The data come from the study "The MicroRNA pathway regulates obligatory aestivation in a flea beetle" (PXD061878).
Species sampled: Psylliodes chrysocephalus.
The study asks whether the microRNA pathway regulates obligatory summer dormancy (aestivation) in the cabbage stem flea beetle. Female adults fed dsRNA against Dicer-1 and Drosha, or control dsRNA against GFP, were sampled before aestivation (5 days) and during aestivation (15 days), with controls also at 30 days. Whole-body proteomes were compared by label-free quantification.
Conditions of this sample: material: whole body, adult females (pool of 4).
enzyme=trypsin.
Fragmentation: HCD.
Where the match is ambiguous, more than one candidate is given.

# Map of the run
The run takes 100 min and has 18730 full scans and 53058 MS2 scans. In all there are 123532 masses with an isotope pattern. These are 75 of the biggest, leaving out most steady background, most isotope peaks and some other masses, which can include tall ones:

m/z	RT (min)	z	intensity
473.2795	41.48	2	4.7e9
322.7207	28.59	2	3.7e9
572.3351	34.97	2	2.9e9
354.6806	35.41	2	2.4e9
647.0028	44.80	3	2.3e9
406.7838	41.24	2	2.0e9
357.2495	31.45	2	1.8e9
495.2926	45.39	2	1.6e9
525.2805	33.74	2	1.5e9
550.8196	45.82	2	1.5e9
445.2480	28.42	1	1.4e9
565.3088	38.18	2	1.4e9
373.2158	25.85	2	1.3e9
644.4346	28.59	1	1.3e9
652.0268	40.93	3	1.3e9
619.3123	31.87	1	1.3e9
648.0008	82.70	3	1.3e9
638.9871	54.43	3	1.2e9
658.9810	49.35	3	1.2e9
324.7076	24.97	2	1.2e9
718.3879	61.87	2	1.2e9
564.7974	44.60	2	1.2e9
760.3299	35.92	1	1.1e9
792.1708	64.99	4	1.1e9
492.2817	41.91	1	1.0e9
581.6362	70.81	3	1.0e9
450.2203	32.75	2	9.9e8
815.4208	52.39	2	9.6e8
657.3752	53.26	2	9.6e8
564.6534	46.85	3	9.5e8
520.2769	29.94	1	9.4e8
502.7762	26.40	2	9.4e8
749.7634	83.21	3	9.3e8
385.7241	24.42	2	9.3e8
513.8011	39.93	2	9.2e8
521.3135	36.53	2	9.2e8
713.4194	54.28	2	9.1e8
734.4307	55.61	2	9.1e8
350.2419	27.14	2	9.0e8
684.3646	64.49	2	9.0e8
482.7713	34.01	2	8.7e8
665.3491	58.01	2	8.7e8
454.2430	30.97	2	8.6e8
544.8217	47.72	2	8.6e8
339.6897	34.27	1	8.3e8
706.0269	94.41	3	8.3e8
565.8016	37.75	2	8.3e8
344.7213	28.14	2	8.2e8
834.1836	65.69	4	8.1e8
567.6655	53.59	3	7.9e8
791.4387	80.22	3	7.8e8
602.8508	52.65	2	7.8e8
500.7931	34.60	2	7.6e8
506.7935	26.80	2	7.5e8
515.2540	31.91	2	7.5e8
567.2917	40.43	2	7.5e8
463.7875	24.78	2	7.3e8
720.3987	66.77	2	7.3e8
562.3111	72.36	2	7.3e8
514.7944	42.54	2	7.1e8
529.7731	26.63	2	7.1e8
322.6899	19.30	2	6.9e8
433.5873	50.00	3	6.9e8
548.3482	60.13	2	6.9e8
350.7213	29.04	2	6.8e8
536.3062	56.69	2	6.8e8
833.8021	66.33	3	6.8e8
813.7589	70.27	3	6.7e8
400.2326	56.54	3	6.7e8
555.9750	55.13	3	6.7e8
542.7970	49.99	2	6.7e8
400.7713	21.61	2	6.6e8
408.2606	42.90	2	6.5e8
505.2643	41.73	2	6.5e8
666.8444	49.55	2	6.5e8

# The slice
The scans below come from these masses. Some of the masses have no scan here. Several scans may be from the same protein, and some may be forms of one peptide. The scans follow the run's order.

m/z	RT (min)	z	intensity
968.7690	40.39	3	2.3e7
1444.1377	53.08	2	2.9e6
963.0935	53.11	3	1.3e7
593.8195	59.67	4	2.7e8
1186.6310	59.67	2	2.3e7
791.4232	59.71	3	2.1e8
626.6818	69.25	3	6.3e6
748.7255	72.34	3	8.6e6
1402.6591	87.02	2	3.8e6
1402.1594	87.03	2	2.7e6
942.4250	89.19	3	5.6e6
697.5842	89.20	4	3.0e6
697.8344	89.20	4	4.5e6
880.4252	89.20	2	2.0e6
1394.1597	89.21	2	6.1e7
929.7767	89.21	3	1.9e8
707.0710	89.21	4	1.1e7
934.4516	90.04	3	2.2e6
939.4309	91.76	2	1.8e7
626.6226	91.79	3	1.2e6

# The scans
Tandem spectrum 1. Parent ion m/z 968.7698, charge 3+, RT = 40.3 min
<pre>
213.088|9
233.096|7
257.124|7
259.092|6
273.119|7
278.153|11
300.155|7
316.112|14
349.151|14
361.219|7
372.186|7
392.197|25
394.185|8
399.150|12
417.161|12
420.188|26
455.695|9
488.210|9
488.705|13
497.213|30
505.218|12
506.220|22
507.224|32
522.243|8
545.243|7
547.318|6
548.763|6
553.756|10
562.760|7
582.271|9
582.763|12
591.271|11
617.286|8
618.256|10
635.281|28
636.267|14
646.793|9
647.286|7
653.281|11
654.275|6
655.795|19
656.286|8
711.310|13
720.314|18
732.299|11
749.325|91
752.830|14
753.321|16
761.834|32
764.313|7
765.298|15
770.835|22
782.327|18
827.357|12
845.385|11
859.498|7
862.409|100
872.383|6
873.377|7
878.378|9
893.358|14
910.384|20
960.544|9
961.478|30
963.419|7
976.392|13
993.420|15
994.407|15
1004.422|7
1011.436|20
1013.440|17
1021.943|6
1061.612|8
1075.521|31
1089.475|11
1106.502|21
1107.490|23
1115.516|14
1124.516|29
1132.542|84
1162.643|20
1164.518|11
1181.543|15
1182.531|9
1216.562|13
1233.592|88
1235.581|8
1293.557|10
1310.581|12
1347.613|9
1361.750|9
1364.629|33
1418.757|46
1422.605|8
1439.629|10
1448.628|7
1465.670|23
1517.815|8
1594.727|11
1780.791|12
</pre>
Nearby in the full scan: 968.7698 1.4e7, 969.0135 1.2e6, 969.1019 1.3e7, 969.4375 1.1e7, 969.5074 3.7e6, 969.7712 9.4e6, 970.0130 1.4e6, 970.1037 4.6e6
Best match: QQHQMEQTLGEETMTGNVLNQDNMK - 0.99
Peaks accounted for:
233.096 internal-TM
257.124 b2
259.092 internal-EE
273.119 internal-TGN
278.153 y2
300.155 internal-LGE
316.112 internal-GEE
372.186 internal-TGNV
392.197 y3
394.185 b3
417.161 internal-GEET
455.695 b7^2+
497.213 b8-H2O^2+
505.218 b4-NH3
506.220 b8^2+
507.224 y4
522.243 b4
553.756 b9-H2O^2+
562.760 b9^2+
582.271 b10-H2O^2+
582.763 b10-NH3^2+
591.271 b10^2+
618.256 y5-NH3
635.281 y5
646.793 b11-H2O^2+
647.286 b11-NH3^2+
653.281 b5
655.795 b11^2+
711.310 b12-H2O^2+
720.314 b12^2+
732.299 y6-NH3
749.325 y6
761.834 b13-H2O^2+
764.313 b6-H2O
765.298 b6-NH3
770.835 b13^2+
782.327 b6
827.357 b14-H2O^2+
845.385 y7-NH3
862.409 y7
878.378 b15-NH3^2+
893.358 b7-NH3
910.384 b7
961.478 y8
963.419 b17-H2O^2+
993.420 b8-H2O
994.407 b8-NH3
1011.436 b8
1013.440 b18-NH3^2+
1021.943 b18^2+
1075.521 y9
1106.502 b9-H2O
1107.490 b9-NH3
1115.516 y10-NH3
1124.516 b9
1132.542 y10
1164.518 b10-NH3
1181.543 b10
1216.562 y11-NH3
1233.592 y11
1293.557 b11-NH3
1310.581 b11
1347.613 y12-NH3
1364.629 y12
1422.605 b12-NH3
1439.629 b12
1465.670 y13
1594.727 y14
1780.791 y16

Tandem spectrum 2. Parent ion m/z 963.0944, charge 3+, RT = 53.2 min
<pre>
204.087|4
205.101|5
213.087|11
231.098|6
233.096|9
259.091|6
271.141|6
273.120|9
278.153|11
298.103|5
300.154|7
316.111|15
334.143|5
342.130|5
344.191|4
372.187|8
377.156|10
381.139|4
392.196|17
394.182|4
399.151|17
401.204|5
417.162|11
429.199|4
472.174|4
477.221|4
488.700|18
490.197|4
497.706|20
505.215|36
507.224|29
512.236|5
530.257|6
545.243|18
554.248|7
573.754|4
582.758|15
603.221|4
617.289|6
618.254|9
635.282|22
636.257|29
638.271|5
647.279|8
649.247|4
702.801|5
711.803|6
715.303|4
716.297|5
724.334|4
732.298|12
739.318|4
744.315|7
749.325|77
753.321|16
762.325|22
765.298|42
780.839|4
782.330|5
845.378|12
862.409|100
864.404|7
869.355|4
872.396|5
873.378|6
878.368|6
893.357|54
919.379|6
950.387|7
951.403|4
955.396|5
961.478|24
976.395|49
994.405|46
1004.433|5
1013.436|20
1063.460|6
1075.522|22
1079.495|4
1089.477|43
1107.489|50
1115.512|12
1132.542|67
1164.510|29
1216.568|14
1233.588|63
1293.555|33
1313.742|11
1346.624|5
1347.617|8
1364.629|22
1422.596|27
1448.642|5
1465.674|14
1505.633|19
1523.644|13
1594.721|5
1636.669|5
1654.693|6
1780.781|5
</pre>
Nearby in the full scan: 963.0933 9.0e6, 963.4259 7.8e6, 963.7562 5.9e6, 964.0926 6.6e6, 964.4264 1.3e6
Relative to scan 1, this peptide measures about 17.03 Da lighter. Shared peaks include scan 1's y8, y9, y10, y11, y12, y13, y14 and y16. Moved by the same mass: that scan's b3 to 377.156, b4 to 505.215, b5 to 636.257, b6 to 765.298, b7 to 893.357.
Best match: [Gln->pyro-Glu]-QQHQMEQTLGEETMTGNVLNQDNMK - 0.99
Peaks accounted for:
205.101 internal-TM-CO
213.087 internal-ET-H2O
231.098 internal-ET
233.096 internal-TM
259.091 internal-EE
271.141 internal-GNV
273.120 internal-TGN
278.153 y2
298.103 internal-GEE-H2O
300.154 internal-LGE
316.111 internal-GEE
334.143 internal-TMT
372.187 internal-TGNV
377.156 b3
392.196 y3
394.182 internal-QHQ
401.204 internal-TLGE
417.162 internal-GEET
429.199 internal-LGEE
477.221 a4
488.700 b8-H2O^2+
490.197 y4-NH3
497.706 b8^2+
505.215 b4
507.224 y4
545.243 b9-H2O^2+
554.248 b9^2+
573.754 b10-H2O^2+
582.758 b10^2+
635.282 y5
636.257 b5
638.271 b11-H2O^2+
647.279 b11^2+
702.801 b12-H2O^2+
711.803 b12^2+
724.334 y13-H2O^2+
732.298 y6-NH3
749.325 y6
753.321 b13-H2O^2+
762.325 b13^2+
765.298 b6
845.378 y7-NH3
862.409 y7
878.368 b15^2+
893.357 b7
955.396 b17-NH3^2+
961.478 y8
976.395 b8-H2O
994.405 b8
1004.433 b18-H2O^2+
1013.436 b18^2+
1075.522 y9
1079.495 a9
1089.477 b9-H2O
1107.489 b9
1115.512 y10-NH3
1132.542 y10
1164.510 b10
1216.568 y11-NH3
1233.588 y11
1293.555 b11
1346.624 y12-H2O
1347.617 y12-H2O isotope
1364.629 y12
1422.596 b12
1448.642 y13-NH3
1465.674 y13
1505.633 b13-H2O
1523.644 b13
1594.721 y14
1636.669 b14-H2O
1654.693 b14
1780.781 y16

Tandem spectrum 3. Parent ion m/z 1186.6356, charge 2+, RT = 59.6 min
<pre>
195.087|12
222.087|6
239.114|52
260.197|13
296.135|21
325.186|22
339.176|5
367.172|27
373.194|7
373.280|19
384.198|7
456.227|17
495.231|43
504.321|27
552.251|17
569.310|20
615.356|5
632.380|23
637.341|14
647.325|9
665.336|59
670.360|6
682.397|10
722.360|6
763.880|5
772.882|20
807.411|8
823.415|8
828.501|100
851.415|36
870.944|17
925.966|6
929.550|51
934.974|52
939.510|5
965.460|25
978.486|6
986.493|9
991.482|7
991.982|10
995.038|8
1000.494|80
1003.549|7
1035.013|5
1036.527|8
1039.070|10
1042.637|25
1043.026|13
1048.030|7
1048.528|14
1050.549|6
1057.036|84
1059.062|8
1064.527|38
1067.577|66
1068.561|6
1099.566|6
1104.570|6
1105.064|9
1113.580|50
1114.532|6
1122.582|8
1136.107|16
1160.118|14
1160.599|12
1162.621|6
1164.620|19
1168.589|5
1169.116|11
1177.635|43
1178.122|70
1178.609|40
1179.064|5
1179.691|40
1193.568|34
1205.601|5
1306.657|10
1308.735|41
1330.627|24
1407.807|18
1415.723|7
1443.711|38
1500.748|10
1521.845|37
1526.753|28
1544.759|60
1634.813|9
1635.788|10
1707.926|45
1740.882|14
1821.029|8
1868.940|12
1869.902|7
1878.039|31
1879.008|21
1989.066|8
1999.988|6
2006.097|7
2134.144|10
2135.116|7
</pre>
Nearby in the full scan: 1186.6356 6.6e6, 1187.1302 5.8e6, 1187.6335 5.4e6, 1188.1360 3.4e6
Best match: THGAQGLWNVEHLTPVQMLLK - 0.99
Peaks accounted for:
195.087 internal-HG
239.114 b2
260.197 y2
296.135 b3
325.186 internal-PVQ
339.176 a4
367.172 b4
373.280 y3
456.227 internal-PVQM
495.231 b5
504.321 y4
552.251 b6
569.310 internal-PVQML
615.356 y5-NH3
632.380 y5
637.341 a7
647.325 b7-H2O
665.336 b7
682.397 internal-PVQMLL
722.360 b13^2+
763.880 b14-H2O^2+
772.882 b14^2+
828.501 y7
851.415 b8
870.944 b16^2+
925.966 b17-H2O^2+
929.550 y8
934.974 b17^2+
939.510 y16^2+
965.460 b9
991.482 b18-H2O^2+
991.982 b18-NH3^2+
995.038 y17-NH3^2+
1000.494 b18^2+
1003.549 y17^2+
1036.527 a10
1039.070 y18^2+
1042.637 y9
1048.030 b19-H2O^2+
1048.528 b19-NH3^2+
1057.036 b19^2+
1059.062 y19-NH3^2+
1064.527 b10
1067.577 y19^2+
1104.570 b20-H2O^2+
1105.064 b20-NH3^2+
1113.580 b20^2+
1136.107 y20^2+
1177.635 p-H2O^2+
1178.122 p-NH3^2+
1179.691 y10
1193.568 b11
1308.735 y11
1330.627 b12
1407.807 y12
1415.723 a13
1443.711 b13
1521.845 y13
1526.753 b14-H2O
1544.759 b14
1707.926 y14
1740.882 b16
1868.940 b17
1878.039 y16
1989.066 y17-NH3
1999.988 b18
2006.097 y17
2134.144 y19

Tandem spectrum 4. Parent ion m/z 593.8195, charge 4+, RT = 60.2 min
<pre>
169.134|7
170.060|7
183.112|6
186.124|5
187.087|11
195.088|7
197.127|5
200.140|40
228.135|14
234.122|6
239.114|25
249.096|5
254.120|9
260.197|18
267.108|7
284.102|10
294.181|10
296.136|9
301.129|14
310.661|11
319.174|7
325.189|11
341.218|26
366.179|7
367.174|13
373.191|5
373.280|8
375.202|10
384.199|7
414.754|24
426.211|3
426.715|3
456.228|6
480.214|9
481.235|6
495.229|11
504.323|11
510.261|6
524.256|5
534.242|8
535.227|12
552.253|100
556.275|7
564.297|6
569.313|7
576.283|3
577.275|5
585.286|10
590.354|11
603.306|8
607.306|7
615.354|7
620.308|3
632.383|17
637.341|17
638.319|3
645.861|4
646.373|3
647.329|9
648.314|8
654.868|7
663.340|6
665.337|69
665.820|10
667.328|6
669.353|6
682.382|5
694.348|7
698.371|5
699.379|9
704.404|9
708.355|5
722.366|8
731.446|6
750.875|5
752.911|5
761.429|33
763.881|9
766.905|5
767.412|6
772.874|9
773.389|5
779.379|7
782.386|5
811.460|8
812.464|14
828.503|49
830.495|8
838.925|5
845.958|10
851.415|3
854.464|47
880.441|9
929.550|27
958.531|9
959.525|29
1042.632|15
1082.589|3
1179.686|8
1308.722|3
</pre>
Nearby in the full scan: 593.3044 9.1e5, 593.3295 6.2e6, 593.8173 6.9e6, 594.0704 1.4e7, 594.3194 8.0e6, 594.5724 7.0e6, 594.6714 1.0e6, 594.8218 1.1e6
The same neutral mass as scan 3, at another charge. Shared peaks include that scan's y3, y4, y5, y7, y8, y9, y10 and y11.
Best match: THGAQGLWNVEHLTPVQMLLK - 0.99
Peaks accounted for:
169.134 internal-PV-CO
195.088 internal-HG
197.127 internal-PV
200.140 internal-VQ-CO
228.135 internal-VQ
239.114 b2
249.096 internal-EH-H2O
260.197 y2
267.108 internal-EH
296.136 b3
301.129 internal-WN
325.189 internal-PVQ
366.179 internal-VEH
367.174 b4
373.191 internal-QML
373.280 y3
414.754 y7^2+
426.211 b8^2+
426.715 b8^2+ isotope
456.228 internal-PVQM
495.229 b5
504.323 y4
524.256 b10-NH3^2+
534.242 b6-H2O
535.227 b6-NH3
552.253 b6
569.313 internal-PVQML
590.354 y10^2+
615.354 y5-NH3
632.383 y5
637.341 a7
645.861 y11-H2O^2+
647.329 b7-H2O
648.314 b7-NH3
654.868 y11^2+
665.337 b7
665.820 b12^2+
667.328 b18^3+
704.404 y12^2+
722.366 b13^2+
731.446 y6
752.911 y13-NH3^2+
761.429 y13^2+
763.881 b14-H2O^2+
772.874 b14^2+
828.503 y7
845.958 y14-NH3^2+
851.415 b8
854.464 y14^2+
929.550 y8
1042.632 y9
1179.686 y10
1308.722 y11

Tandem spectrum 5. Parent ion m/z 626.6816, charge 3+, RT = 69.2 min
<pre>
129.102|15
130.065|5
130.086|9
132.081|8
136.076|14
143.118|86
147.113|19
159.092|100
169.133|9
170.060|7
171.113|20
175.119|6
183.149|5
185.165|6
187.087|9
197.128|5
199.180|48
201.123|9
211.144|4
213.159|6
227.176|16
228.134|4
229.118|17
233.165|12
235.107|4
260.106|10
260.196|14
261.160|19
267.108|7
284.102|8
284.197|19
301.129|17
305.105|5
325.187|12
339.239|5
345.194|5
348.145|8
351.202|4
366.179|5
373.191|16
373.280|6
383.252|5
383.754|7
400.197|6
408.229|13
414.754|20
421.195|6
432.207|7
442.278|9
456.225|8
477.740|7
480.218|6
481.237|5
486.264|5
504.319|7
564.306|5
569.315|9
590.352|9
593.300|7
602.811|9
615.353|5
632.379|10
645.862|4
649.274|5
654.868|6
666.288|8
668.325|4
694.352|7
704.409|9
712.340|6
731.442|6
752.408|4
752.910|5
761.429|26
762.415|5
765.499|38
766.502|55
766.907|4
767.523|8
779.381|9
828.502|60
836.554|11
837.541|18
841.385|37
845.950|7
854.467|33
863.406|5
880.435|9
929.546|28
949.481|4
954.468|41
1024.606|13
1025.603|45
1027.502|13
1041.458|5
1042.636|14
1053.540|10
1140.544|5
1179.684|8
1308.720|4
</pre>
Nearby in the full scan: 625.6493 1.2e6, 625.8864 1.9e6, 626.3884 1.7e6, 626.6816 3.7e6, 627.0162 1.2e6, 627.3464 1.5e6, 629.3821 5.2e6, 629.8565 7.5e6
Relative to scan 4, this peptide measures about 494.23 Da lighter. Recurring here: that scan's y9, y10, y10^2+, y11, y11^2+, y12^2+, y13^2+ and y14^2+. Shifted by that mass: that scan's b7 to 171.113 (b2 here).
Best match: GLWNVEHLTPVQMLLK - 0.99
Peaks accounted for:
129.102 y1-H2O
130.086 y1-NH3
143.118 a2
147.113 y1
159.092 imm. W
169.133 internal-PV-CO
171.113 b2
197.128 internal-PV
199.180 internal-LL-CO
201.123 internal-VE-CO
227.176 internal-LL
228.134 internal-VQ
229.118 internal-VE
260.106 internal-QM
260.196 y2
267.108 internal-EH
301.129 internal-WN
325.187 internal-PVQ
366.179 internal-VEH
373.191 internal-QML
373.280 y3
400.197 internal-WNV
414.754 y7^2+
456.225 internal-PVQM
480.218 internal-NVEH
481.237 internal-EHLT
504.319 y4
569.315 internal-PVQML
590.352 y10^2+
615.353 y5-NH3
632.379 y5
645.862 y11-H2O^2+
654.868 y11^2+
704.409 y12^2+
731.442 y6
752.408 y13-H2O^2+
752.910 y13-NH3^2+
761.429 y13^2+
828.502 y7
845.950 y14-NH3^2+
854.467 y14^2+
929.546 y8
949.481 b8
1024.606 y9-H2O
1025.603 y9-NH3
1042.636 y9
1179.684 y10
1308.720 y11

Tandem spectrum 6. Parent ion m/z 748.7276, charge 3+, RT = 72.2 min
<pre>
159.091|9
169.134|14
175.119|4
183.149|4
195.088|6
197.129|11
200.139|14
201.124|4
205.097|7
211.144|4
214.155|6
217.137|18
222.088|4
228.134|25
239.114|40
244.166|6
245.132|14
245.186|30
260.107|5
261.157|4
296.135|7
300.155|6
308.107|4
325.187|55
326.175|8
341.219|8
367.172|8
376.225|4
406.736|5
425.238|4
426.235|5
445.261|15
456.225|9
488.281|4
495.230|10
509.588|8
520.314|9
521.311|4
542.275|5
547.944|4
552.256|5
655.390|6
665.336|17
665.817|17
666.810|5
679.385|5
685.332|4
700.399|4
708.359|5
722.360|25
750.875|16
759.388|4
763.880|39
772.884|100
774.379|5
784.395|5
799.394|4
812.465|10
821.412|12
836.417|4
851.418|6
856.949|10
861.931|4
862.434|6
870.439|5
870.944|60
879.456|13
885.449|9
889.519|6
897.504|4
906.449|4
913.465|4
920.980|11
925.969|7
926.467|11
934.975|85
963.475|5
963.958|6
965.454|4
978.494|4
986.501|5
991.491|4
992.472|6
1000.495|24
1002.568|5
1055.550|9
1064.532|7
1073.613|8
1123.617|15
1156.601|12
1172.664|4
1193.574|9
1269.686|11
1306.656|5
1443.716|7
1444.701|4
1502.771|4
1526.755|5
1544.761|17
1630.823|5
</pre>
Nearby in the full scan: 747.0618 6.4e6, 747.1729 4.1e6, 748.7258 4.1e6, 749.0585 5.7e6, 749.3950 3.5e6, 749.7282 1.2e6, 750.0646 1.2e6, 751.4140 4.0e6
Compared with scan 4, this peptide measures about 128.09 Da lighter. Shared peaks include scan 4's b4, b5, b6, b7, b8, b12^2+, b13^2+ and b14^2+. Moved by the same mass: scan 4's y3 to 245.186 (y2 here), y4 to 376.225 (y3 here), y7 to 700.399 (y6 here).
Best match: THGAQGLWNVEHLTPVQMLL - 0.99
Peaks accounted for:
159.091 imm. W
169.134 internal-PV-CO
195.088 internal-HG
197.129 internal-PV
200.139 internal-VQ-CO
217.137 internal-ML-CO
228.134 internal-VQ
239.114 b2
245.132 internal-ML
245.186 y2
260.107 internal-QM
296.135 b3
325.187 internal-PVQ
367.172 b4
376.225 y3
426.235 internal-TPVQ
456.225 internal-PVQM
495.230 b5
552.256 b6
665.336 b7
665.817 b12^2+
700.399 y6
722.360 b13^2+
763.880 b14-H2O^2+
772.884 b14^2+
821.412 b15^2+
851.418 b8
861.931 b16-H2O^2+
862.434 b16-NH3^2+
870.944 b16^2+
897.504 y8-NH3
925.969 b17-H2O^2+
926.467 b17-NH3^2+
934.975 b17^2+
965.454 b9
991.491 b18-H2O^2+
1000.495 b18^2+
1064.532 b10
1193.574 b11
1443.716 b13
1526.755 b14-H2O
1544.761 b14

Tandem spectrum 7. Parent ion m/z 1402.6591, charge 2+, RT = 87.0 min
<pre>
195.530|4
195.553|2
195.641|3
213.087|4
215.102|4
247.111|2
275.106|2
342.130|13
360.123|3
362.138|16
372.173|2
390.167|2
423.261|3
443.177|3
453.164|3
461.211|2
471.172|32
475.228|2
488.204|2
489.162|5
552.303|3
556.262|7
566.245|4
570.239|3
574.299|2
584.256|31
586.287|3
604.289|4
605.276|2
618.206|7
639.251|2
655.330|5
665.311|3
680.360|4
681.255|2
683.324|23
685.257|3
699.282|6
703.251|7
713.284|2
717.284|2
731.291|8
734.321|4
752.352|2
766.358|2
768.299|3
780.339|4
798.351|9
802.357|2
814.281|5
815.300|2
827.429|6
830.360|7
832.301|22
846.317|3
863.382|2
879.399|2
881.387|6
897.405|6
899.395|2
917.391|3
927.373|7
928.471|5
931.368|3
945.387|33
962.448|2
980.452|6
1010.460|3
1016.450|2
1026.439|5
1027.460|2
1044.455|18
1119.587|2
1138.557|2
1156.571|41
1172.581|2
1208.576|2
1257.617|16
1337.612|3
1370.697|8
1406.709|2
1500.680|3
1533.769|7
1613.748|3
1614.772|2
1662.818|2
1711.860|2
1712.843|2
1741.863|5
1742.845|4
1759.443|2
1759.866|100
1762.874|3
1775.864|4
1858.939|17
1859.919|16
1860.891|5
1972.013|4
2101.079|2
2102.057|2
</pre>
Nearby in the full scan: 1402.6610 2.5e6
Best match: DVM[Oxidation]PDEEIVPEYLTPMTFQEYLK with an M+1 precursor - 0.99
Peaks accounted for:
213.087 internal-PD
215.102 b2
247.111 internal-VM[Oxidation]
342.130 internal-PDE
360.123 internal-M[Oxidation]PD
362.138 b3
390.167 internal-PEY
423.261 y3
471.172 internal-PDEE
489.162 internal-M[Oxidation]PDE
552.303 y4
584.256 internal-PDEEI
605.276 internal-PMTFQ
680.360 y5
683.324 internal-PDEEIV
734.321 internal-PMTFQE
827.429 y6
832.301 b7
881.387 b8-CH4SO
917.391 a8
927.373 b8-H2O
928.471 y7
945.387 b8
980.452 b9-CH4SO
1026.439 b9-H2O
1044.455 b9
1138.557 y9-H2O
1156.571 y9
1257.617 y10
1370.697 y11
1533.769 y12
1662.818 y13
1741.863 y14-H2O
1742.845 y14-NH3
1759.866 y14
1858.939 y15
1972.013 y16

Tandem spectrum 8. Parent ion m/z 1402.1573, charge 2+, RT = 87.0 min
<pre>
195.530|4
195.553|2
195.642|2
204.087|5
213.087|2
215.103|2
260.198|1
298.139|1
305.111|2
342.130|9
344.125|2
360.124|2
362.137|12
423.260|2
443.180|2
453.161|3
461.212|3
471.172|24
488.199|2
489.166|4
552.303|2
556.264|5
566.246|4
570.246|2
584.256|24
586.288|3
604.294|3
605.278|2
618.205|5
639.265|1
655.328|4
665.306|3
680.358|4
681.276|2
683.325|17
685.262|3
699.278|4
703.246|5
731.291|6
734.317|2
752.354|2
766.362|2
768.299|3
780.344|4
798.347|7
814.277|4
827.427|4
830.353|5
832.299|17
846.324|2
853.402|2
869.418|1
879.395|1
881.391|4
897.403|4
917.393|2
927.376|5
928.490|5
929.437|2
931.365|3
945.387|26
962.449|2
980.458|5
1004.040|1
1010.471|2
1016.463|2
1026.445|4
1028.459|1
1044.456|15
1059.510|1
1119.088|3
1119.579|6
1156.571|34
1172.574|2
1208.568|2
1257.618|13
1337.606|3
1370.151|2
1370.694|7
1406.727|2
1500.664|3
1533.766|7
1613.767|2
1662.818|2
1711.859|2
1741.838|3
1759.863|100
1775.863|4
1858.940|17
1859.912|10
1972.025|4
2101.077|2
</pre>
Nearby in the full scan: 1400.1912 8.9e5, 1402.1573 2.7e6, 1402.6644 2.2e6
Best match: DVM[Oxidation]PDEEIVPEYLTPMTFQEYLK - 0.99
Peaks accounted for:
213.087 internal-PD
215.103 b2
260.198 y2
298.139 b3-CH4SO
342.130 internal-PDE
344.125 b3-H2O
360.124 internal-M[Oxidation]PD
362.137 b3
423.260 y3
471.172 internal-PDEE
489.166 internal-M[Oxidation]PDE
552.303 y4
584.256 internal-PDEEI
604.294 internal-PEYLT
605.278 internal-PMTFQ
639.265 b6-CH4SO
680.358 y5
683.325 internal-PDEEIV
685.262 b6-H2O
703.246 b6
734.317 internal-PMTFQE
814.277 b7-H2O
827.427 y6
832.299 b7
881.391 b8-CH4SO
917.393 a8
927.376 b8-H2O
928.490 y7
945.387 b8
980.458 b9-CH4SO
1016.463 a9
1026.445 b9-H2O
1044.456 b9
1059.510 y8
1156.571 y9
1257.618 y10
1370.694 y11
1533.766 y12
1662.818 y13
1741.838 y14-H2O
1759.863 y14
1858.940 y15
1972.025 y16
2101.077 y17

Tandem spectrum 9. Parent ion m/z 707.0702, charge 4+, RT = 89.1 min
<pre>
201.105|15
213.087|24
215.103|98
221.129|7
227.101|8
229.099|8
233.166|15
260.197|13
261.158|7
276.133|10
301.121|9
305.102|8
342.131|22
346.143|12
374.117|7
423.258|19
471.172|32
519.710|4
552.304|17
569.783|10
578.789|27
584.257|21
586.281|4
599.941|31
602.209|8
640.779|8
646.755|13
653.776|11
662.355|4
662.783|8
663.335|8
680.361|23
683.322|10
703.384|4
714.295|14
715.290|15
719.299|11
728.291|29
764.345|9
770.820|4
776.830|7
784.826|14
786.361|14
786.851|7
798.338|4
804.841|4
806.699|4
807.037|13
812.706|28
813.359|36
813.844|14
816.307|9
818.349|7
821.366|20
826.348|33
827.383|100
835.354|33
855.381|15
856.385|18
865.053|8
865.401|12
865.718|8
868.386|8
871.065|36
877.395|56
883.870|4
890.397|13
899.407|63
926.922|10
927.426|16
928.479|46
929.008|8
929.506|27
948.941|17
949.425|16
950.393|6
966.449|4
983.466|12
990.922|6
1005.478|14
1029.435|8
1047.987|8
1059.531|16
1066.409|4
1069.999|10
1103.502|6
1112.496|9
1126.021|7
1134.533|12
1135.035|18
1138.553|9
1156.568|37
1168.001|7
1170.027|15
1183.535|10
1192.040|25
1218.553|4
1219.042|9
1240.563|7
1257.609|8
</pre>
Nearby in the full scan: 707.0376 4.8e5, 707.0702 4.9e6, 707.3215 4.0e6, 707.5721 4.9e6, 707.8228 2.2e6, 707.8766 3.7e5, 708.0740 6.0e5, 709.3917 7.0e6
Relative to scan 8, the neutral mass is about 21.95 Da heavier. Recurring here: that scan's b2, y2, y3, y4, y5, y7, y9 and y10.
Best match: DVMPDEEIVPEYLTPMTFQEYLK + a calcium ion in place of two protons (+37.947 Da) (site open) - 0.90
Peaks accounted for:
215.103 b2
260.197 y2
342.131 internal-PDE
346.143 b3
374.117 internal-DEE
423.258 y3
471.172 internal-PDEE
552.304 y4
569.783 y9-H2O^2+
578.789 y9^2+
584.257 internal-PDEEI
662.355 y5-H2O
663.335 y5-NH3
680.361 y5
683.322 internal-PDEEIV
816.307 b7
890.397 y14-H2O^2+
899.407 y14^2+
928.479 y7
948.941 y15^2+
1005.478 y16^2+
1069.999 y17^2+
1126.021 y18-NH3^2+
1134.533 y18^2+
1135.035 y18^2+ isotope
1138.553 y9-H2O
1156.568 y9
1183.535 y19-NH3^2+
1192.040 y19^2+
1240.563 y20^2+
1257.609 y10

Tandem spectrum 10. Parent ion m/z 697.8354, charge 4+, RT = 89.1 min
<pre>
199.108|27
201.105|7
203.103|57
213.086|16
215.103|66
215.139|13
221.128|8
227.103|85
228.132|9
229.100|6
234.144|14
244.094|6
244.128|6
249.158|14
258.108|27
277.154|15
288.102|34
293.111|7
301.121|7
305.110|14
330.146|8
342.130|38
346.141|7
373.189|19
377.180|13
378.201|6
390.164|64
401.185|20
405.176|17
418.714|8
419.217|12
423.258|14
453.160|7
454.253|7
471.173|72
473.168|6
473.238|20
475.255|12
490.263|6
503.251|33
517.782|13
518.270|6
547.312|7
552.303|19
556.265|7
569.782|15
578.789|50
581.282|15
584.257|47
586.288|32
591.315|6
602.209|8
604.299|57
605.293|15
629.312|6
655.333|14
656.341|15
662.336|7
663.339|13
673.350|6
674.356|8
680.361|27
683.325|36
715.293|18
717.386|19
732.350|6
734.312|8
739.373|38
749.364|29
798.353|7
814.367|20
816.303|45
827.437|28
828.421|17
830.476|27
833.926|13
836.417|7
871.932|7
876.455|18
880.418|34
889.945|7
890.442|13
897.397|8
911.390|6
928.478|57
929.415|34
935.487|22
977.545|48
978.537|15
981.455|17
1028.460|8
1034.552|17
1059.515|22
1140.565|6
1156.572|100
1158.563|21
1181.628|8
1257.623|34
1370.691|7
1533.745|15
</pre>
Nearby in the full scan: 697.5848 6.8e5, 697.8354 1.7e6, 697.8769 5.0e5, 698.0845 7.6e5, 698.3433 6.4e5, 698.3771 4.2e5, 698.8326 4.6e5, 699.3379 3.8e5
Best match: DVMPDEEIVPEYLTPMTFQEYLK with an M+1 precursor - 0.99
Peaks accounted for:
215.103 b2
330.146 internal-TPM
342.130 internal-PDE
346.141 b3
377.180 internal-TFQ
378.201 internal-YLT
390.164 internal-PEY
405.176 internal-FQE
423.258 y3
471.173 internal-PDEE
473.168 internal-MPDE
475.255 internal-YLTP
503.251 internal-PEYL
552.303 y4
569.782 y9-H2O^2+
578.789 y9^2+
584.257 internal-PDEEI
604.299 internal-PEYLT
629.312 y10^2+
663.339 y5-NH3
680.361 y5
683.325 internal-PDEEIV
734.312 internal-PMTFQE
816.303 b7
827.437 y6
871.932 y14-NH3^2+
911.390 b8-H2O
928.478 y7
1028.460 b9
1059.515 y8
1156.572 y9
1257.623 y10
1370.691 y11
1533.745 y12

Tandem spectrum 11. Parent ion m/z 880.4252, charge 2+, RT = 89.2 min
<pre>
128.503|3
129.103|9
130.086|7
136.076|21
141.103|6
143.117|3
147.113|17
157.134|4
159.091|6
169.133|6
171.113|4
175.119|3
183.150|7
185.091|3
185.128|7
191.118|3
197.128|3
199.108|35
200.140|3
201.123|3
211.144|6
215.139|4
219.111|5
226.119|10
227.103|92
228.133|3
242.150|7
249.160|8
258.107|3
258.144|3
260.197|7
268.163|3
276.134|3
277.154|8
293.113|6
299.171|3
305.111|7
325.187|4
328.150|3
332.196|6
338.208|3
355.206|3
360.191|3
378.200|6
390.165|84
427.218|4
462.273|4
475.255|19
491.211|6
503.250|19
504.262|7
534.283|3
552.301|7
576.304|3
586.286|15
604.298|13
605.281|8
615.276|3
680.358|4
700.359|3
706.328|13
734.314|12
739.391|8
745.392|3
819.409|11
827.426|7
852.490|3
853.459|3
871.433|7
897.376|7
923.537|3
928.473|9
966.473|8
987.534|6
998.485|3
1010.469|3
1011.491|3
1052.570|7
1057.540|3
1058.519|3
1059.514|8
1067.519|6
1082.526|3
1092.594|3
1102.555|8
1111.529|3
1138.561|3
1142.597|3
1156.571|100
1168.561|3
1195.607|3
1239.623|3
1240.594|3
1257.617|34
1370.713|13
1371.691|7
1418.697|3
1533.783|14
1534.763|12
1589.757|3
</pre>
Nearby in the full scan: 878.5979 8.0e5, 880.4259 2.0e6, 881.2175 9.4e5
Against scan 8, this peptide measures about 1043.46 Da lighter. Recurring here: scan 8's y5, y6, y7, y8, y9, y10, y11 and y12.
Best match: PEYLTPMTFQEYLK - 0.90
Peaks accounted for:
129.103 y1-H2O
130.086 y1-NH3
136.076 imm. Y
147.113 y1
197.128 internal-LT-H2O
199.108 a2
215.139 internal-LT
227.103 b2
249.160 internal-YL-CO
258.107 internal-QE
260.197 y2
276.134 internal-FQ
277.154 internal-YL
293.113 internal-EY
360.191 internal-YLT-H2O
378.200 internal-YLT
390.165 b3
475.255 a4
503.250 b4
552.301 y4
576.304 a5
586.286 b5-H2O
604.298 b5
680.358 y5
734.314 internal-PMTFQE
827.426 y6
871.433 p-H2O^2+
928.473 y7
1059.514 y8
1138.561 y9-H2O
1156.571 y9
1239.623 y10-H2O
1240.594 y10-NH3
1257.617 y10
1370.713 y11
1533.783 y12

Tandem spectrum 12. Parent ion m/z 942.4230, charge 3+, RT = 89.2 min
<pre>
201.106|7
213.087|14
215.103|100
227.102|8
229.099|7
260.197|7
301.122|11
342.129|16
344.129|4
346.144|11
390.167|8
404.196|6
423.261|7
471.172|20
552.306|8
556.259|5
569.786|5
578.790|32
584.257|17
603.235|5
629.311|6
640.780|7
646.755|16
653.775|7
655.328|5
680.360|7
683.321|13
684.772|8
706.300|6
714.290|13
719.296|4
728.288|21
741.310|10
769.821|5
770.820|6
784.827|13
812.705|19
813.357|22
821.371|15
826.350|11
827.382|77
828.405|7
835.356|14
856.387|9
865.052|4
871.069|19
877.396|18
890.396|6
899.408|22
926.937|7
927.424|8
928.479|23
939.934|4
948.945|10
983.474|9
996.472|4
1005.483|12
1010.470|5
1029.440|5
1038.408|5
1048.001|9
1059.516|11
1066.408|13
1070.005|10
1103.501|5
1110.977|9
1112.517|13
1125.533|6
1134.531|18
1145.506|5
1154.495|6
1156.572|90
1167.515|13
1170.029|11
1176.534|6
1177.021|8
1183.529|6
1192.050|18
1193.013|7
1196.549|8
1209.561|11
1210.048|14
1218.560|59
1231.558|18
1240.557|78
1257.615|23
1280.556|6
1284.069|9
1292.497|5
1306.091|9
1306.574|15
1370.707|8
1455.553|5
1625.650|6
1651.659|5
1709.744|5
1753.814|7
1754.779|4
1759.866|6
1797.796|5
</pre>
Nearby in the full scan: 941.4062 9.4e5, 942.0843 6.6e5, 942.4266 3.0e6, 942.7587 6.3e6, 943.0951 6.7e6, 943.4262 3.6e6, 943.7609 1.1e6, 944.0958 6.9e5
Same neutral mass as scan 9, in a different charge state and at about the same time. Shared peaks include that scan's y10, y14^2+, y15^2+, y16^2+, y17^2+, y18^2+, y19^2+ and y20^2+.
Best match: DVMPDEEIVPEYLTPMTFQEYLK with a calcium ion in place of two protons (+37.947 Da) (unlocalised) - 0.90
Peaks accounted for:
201.106 internal-MP-CO
213.087 internal-PD
215.103 b2
229.099 internal-MP
260.197 y2
342.129 internal-PDE
344.129 internal-MPD
346.144 b3
423.261 y3
471.172 internal-PDEE
552.306 y4
569.786 y9-H2O^2+
578.790 y9^2+
584.257 internal-PDEEI
629.311 y10^2+
680.360 y5
683.321 internal-PDEEIV
827.382 y20^3+
890.396 y14-H2O^2+
899.408 y14^2+
928.479 y7
939.934 y15-H2O^2+
948.945 y15^2+
996.472 y16-H2O^2+
1005.483 y16^2+
1059.516 y8
1070.005 y17^2+
1125.533 b10
1134.531 y18^2+
1156.572 y9
1183.529 y19-NH3^2+
1192.050 y19^2+
1231.558 y20-H2O^2+
1240.557 y20^2+
1257.615 y10
1292.497 b11
1306.091 y21^2+
1370.707 y11
1455.553 b12
1651.659 b14-H2O
1797.796 y14

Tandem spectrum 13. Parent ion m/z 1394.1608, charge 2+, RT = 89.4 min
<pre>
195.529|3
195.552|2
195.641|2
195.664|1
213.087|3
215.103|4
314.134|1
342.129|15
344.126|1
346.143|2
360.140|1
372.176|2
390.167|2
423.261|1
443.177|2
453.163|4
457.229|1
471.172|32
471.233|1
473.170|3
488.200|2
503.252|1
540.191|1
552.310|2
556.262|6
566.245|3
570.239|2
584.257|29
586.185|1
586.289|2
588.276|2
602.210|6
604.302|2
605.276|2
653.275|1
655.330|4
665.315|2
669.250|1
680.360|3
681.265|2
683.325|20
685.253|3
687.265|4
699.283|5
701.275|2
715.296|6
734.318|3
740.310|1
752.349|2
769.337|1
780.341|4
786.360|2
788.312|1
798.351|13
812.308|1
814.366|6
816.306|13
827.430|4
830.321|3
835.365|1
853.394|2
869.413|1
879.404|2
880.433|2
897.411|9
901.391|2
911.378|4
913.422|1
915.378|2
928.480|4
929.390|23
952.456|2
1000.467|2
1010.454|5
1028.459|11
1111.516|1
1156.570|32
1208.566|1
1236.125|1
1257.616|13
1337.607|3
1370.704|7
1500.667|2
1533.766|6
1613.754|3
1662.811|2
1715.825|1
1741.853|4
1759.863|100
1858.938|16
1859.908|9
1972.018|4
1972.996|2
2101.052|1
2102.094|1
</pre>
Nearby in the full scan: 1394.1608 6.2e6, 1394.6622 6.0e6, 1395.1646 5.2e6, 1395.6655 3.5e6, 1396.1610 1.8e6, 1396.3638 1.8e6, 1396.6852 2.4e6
Against scan 8, this peptide measures about 15.99 Da lighter. Recurring here: scan 8's y10, y11, y12, y13, y14, y15, y16 and y17. Shifted by that mass: that scan's b3 to 346.143, b6 to 687.265, b7 to 816.306, b8 to 929.390, b9 to 1028.459.
Best match: DVMPDEEIVPEYLTPMTFQEYLK - 0.99
Peaks accounted for:
213.087 internal-PD
215.103 b2
342.129 internal-PDE
344.126 internal-MPD
346.143 b3
372.176 internal-EEI
390.167 internal-PEY
423.261 y3
471.172 internal-PDEE
473.170 internal-MPDE
503.252 internal-PEYL
584.257 internal-PDEEI
605.276 internal-PMTFQ
669.250 b6-H2O
680.360 y5
683.325 internal-PDEEIV
687.265 b6
734.318 internal-PMTFQE
788.312 a7
816.306 b7
827.430 y6
880.433 y14^2+
901.391 a8
911.378 b8-H2O
928.480 y7
929.390 b8
1000.467 a9
1010.454 b9-H2O
1028.459 b9
1156.570 y9
1257.616 y10
1370.704 y11
1533.766 y12
1613.754 b14-H2O
1662.811 y13
1741.853 y14-H2O
1759.863 y14
1858.938 y15
1972.018 y16
2101.052 y17

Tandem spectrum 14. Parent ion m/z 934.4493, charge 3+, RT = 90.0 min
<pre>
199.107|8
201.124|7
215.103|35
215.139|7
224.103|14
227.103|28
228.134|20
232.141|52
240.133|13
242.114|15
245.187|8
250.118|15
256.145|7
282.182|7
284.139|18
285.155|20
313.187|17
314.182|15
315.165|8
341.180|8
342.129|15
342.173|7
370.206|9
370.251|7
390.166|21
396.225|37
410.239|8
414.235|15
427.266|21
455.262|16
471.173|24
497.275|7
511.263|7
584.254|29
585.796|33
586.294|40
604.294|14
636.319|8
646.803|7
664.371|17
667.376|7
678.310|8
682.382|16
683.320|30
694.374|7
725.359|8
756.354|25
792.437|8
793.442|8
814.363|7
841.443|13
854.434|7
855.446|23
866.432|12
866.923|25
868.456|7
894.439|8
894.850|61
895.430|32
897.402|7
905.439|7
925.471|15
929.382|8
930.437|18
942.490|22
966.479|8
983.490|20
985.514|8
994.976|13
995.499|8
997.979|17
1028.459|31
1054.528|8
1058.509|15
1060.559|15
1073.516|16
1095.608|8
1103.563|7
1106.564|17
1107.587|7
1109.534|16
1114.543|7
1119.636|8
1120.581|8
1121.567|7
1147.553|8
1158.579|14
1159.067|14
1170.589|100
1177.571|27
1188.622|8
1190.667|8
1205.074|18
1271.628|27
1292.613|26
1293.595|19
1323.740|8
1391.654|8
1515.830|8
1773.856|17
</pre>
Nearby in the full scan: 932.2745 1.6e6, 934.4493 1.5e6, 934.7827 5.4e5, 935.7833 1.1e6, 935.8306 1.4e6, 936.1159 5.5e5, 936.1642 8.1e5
Best match: DVMPDEEIVPEYLTPMTFQE[Methyl]YLK - 0.35
Peaks accounted for:
215.103 b2
342.129 internal-PDE
390.166 internal-PEY
471.173 internal-PDEE
584.254 internal-PDEEI
585.796 y9^2+
586.294 y9^2+ isotope
604.294 internal-PEYLT
636.319 y10^2+
683.320 internal-PDEEIV
694.374 y5
841.443 y6
925.471 y7-NH3
929.382 b8
942.490 y7
1028.459 b9
1170.589 y9
1271.628 y10
1773.856 y14

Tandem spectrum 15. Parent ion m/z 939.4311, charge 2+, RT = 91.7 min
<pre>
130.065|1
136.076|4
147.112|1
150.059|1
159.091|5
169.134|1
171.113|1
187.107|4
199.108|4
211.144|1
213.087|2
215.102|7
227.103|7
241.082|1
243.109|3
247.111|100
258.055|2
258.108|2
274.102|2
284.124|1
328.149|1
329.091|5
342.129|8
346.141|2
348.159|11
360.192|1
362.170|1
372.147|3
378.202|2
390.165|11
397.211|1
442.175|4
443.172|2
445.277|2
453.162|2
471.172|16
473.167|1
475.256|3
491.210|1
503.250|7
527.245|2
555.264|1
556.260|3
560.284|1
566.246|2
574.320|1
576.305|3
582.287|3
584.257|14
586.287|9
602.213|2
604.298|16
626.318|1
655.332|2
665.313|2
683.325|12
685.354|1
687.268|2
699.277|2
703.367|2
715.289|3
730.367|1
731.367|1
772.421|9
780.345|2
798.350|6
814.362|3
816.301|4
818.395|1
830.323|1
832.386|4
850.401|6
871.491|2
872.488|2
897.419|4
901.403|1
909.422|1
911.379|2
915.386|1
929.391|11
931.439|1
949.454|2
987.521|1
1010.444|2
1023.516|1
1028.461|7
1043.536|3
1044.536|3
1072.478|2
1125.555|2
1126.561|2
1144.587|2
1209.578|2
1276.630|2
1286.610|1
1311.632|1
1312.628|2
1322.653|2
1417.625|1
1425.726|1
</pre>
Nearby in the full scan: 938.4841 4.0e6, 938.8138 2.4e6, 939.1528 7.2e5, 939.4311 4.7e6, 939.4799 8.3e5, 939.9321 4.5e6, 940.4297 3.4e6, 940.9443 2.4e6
Relative to scan 13, this peptide measures about 909.46 Da lighter. The peaks in common include scan 13's b2, b3, b6, b7, b8 and b9. Moved by the same mass: that scan's y9 to 247.111 (y2 here), y10 to 348.159 (y3 here), y14 to 850.401 (y7 here).
Best match: DVMPDEEIVPEYLTPM - 0.99
Peaks accounted for:
136.076 imm. Y
150.059 y1
171.113 internal-TP-CO
187.107 a2
199.108 internal-TP
213.087 internal-PD
215.102 b2
227.103 internal-PE
247.111 y2
342.129 internal-PDE
346.141 b3
348.159 y3
360.192 internal-YLT-H2O
378.202 internal-YLT
390.165 internal-PEY
471.172 internal-PDEE
473.167 internal-MPDE
475.256 internal-YLTP
503.250 internal-PEYL
584.257 internal-PDEEI
604.298 internal-PEYLT
683.325 internal-PDEEIV
687.268 b6
816.301 b7
832.386 y7-H2O
850.401 y7
911.379 b8-H2O
929.391 b8
949.454 y8
1010.444 b9-H2O
1028.461 b9
1044.536 y9-H2O
1417.625 b12

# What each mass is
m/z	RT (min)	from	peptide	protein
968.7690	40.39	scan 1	QQHQMEQTLGEETMTGNVLNQDNMK	Uncharacterized protein (A0A9P0CJC7)
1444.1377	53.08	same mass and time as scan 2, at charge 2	[Gln->pyro-Glu]-QQHQMEQTLGEETMTGNVLNQDNMK	Uncharacterized protein (A0A9P0CJC7)
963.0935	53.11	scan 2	[Gln->pyro-Glu]-QQHQMEQTLGEETMTGNVLNQDNMK	Uncharacterized protein (A0A9P0CJC7)
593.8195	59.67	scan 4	THGAQGLWNVEHLTPVQMLLK	Uncharacterized protein (A0A9P0CJC7)
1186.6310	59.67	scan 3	THGAQGLWNVEHLTPVQMLLK	Uncharacterized protein (A0A9P0CJC7)
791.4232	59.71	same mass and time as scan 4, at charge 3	THGAQGLWNVEHLTPVQMLLK	Uncharacterized protein (A0A9P0CJC7)
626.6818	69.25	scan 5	GLWNVEHLTPVQMLLK	Uncharacterized protein (A0A9P0CJC7)
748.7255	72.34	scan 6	THGAQGLWNVEHLTPVQMLL	Uncharacterized protein (A0A9P0CJC7)
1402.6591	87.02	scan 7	DVM[Oxidation]PDEEIVPEYLTPMTFQEYLK with an M+1 precursor	Uncharacterized protein (A0A9P0CJC7)
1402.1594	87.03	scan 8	DVM[Oxidation]PDEEIVPEYLTPMTFQEYLK	Uncharacterized protein (A0A9P0CJC7)
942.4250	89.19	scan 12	DVMPDEEIVPEYLTPMTFQEYLK with a calcium ion in place of two protons (+37.947 Da); the site is not settled	Uncharacterized protein (A0A9P0CJC7)
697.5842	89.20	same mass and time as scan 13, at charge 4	DVMPDEEIVPEYLTPMTFQEYLK	Uncharacterized protein (A0A9P0CJC7)
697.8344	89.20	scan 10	DVMPDEEIVPEYLTPMTFQEYLK with an M+1 precursor	Uncharacterized protein (A0A9P0CJC7)
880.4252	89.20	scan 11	PEYLTPMTFQEYLK	Uncharacterized protein (A0A9P0CJC7)
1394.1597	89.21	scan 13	DVMPDEEIVPEYLTPMTFQEYLK	Uncharacterized protein (A0A9P0CJC7)
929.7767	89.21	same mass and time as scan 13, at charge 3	DVMPDEEIVPEYLTPMTFQEYLK	Uncharacterized protein (A0A9P0CJC7)
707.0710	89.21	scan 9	DVMPDEEIVPEYLTPMTFQEYLK plus a calcium ion in place of two protons (+37.947 Da), site not determined	Uncharacterized protein (A0A9P0CJC7)
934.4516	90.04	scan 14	DVMPDEEIVPEYLTPMTFQE[Methyl]YLK (only a guess)	Uncharacterized protein (A0A9P0CJC7), if the peptide is right
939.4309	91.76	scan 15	DVMPDEEIVPEYLTPM	Uncharacterized protein (A0A9P0CJC7)
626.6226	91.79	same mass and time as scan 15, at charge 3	DVMPDEEIVPEYLTPM	Uncharacterized protein (A0A9P0CJC7)

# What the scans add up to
- Scans 1, 2, 3, 4, 5, 6, 7, 8, 9, 10, 11, 12, 13 and 15: 7 peptides of Uncharacterized protein (PSYICH_LOCUS1754, A0A9P0CJC7). These scans cover residues 200-222, 225-245 and 249-273 of its 466 residues. Scan 14 may belong here too.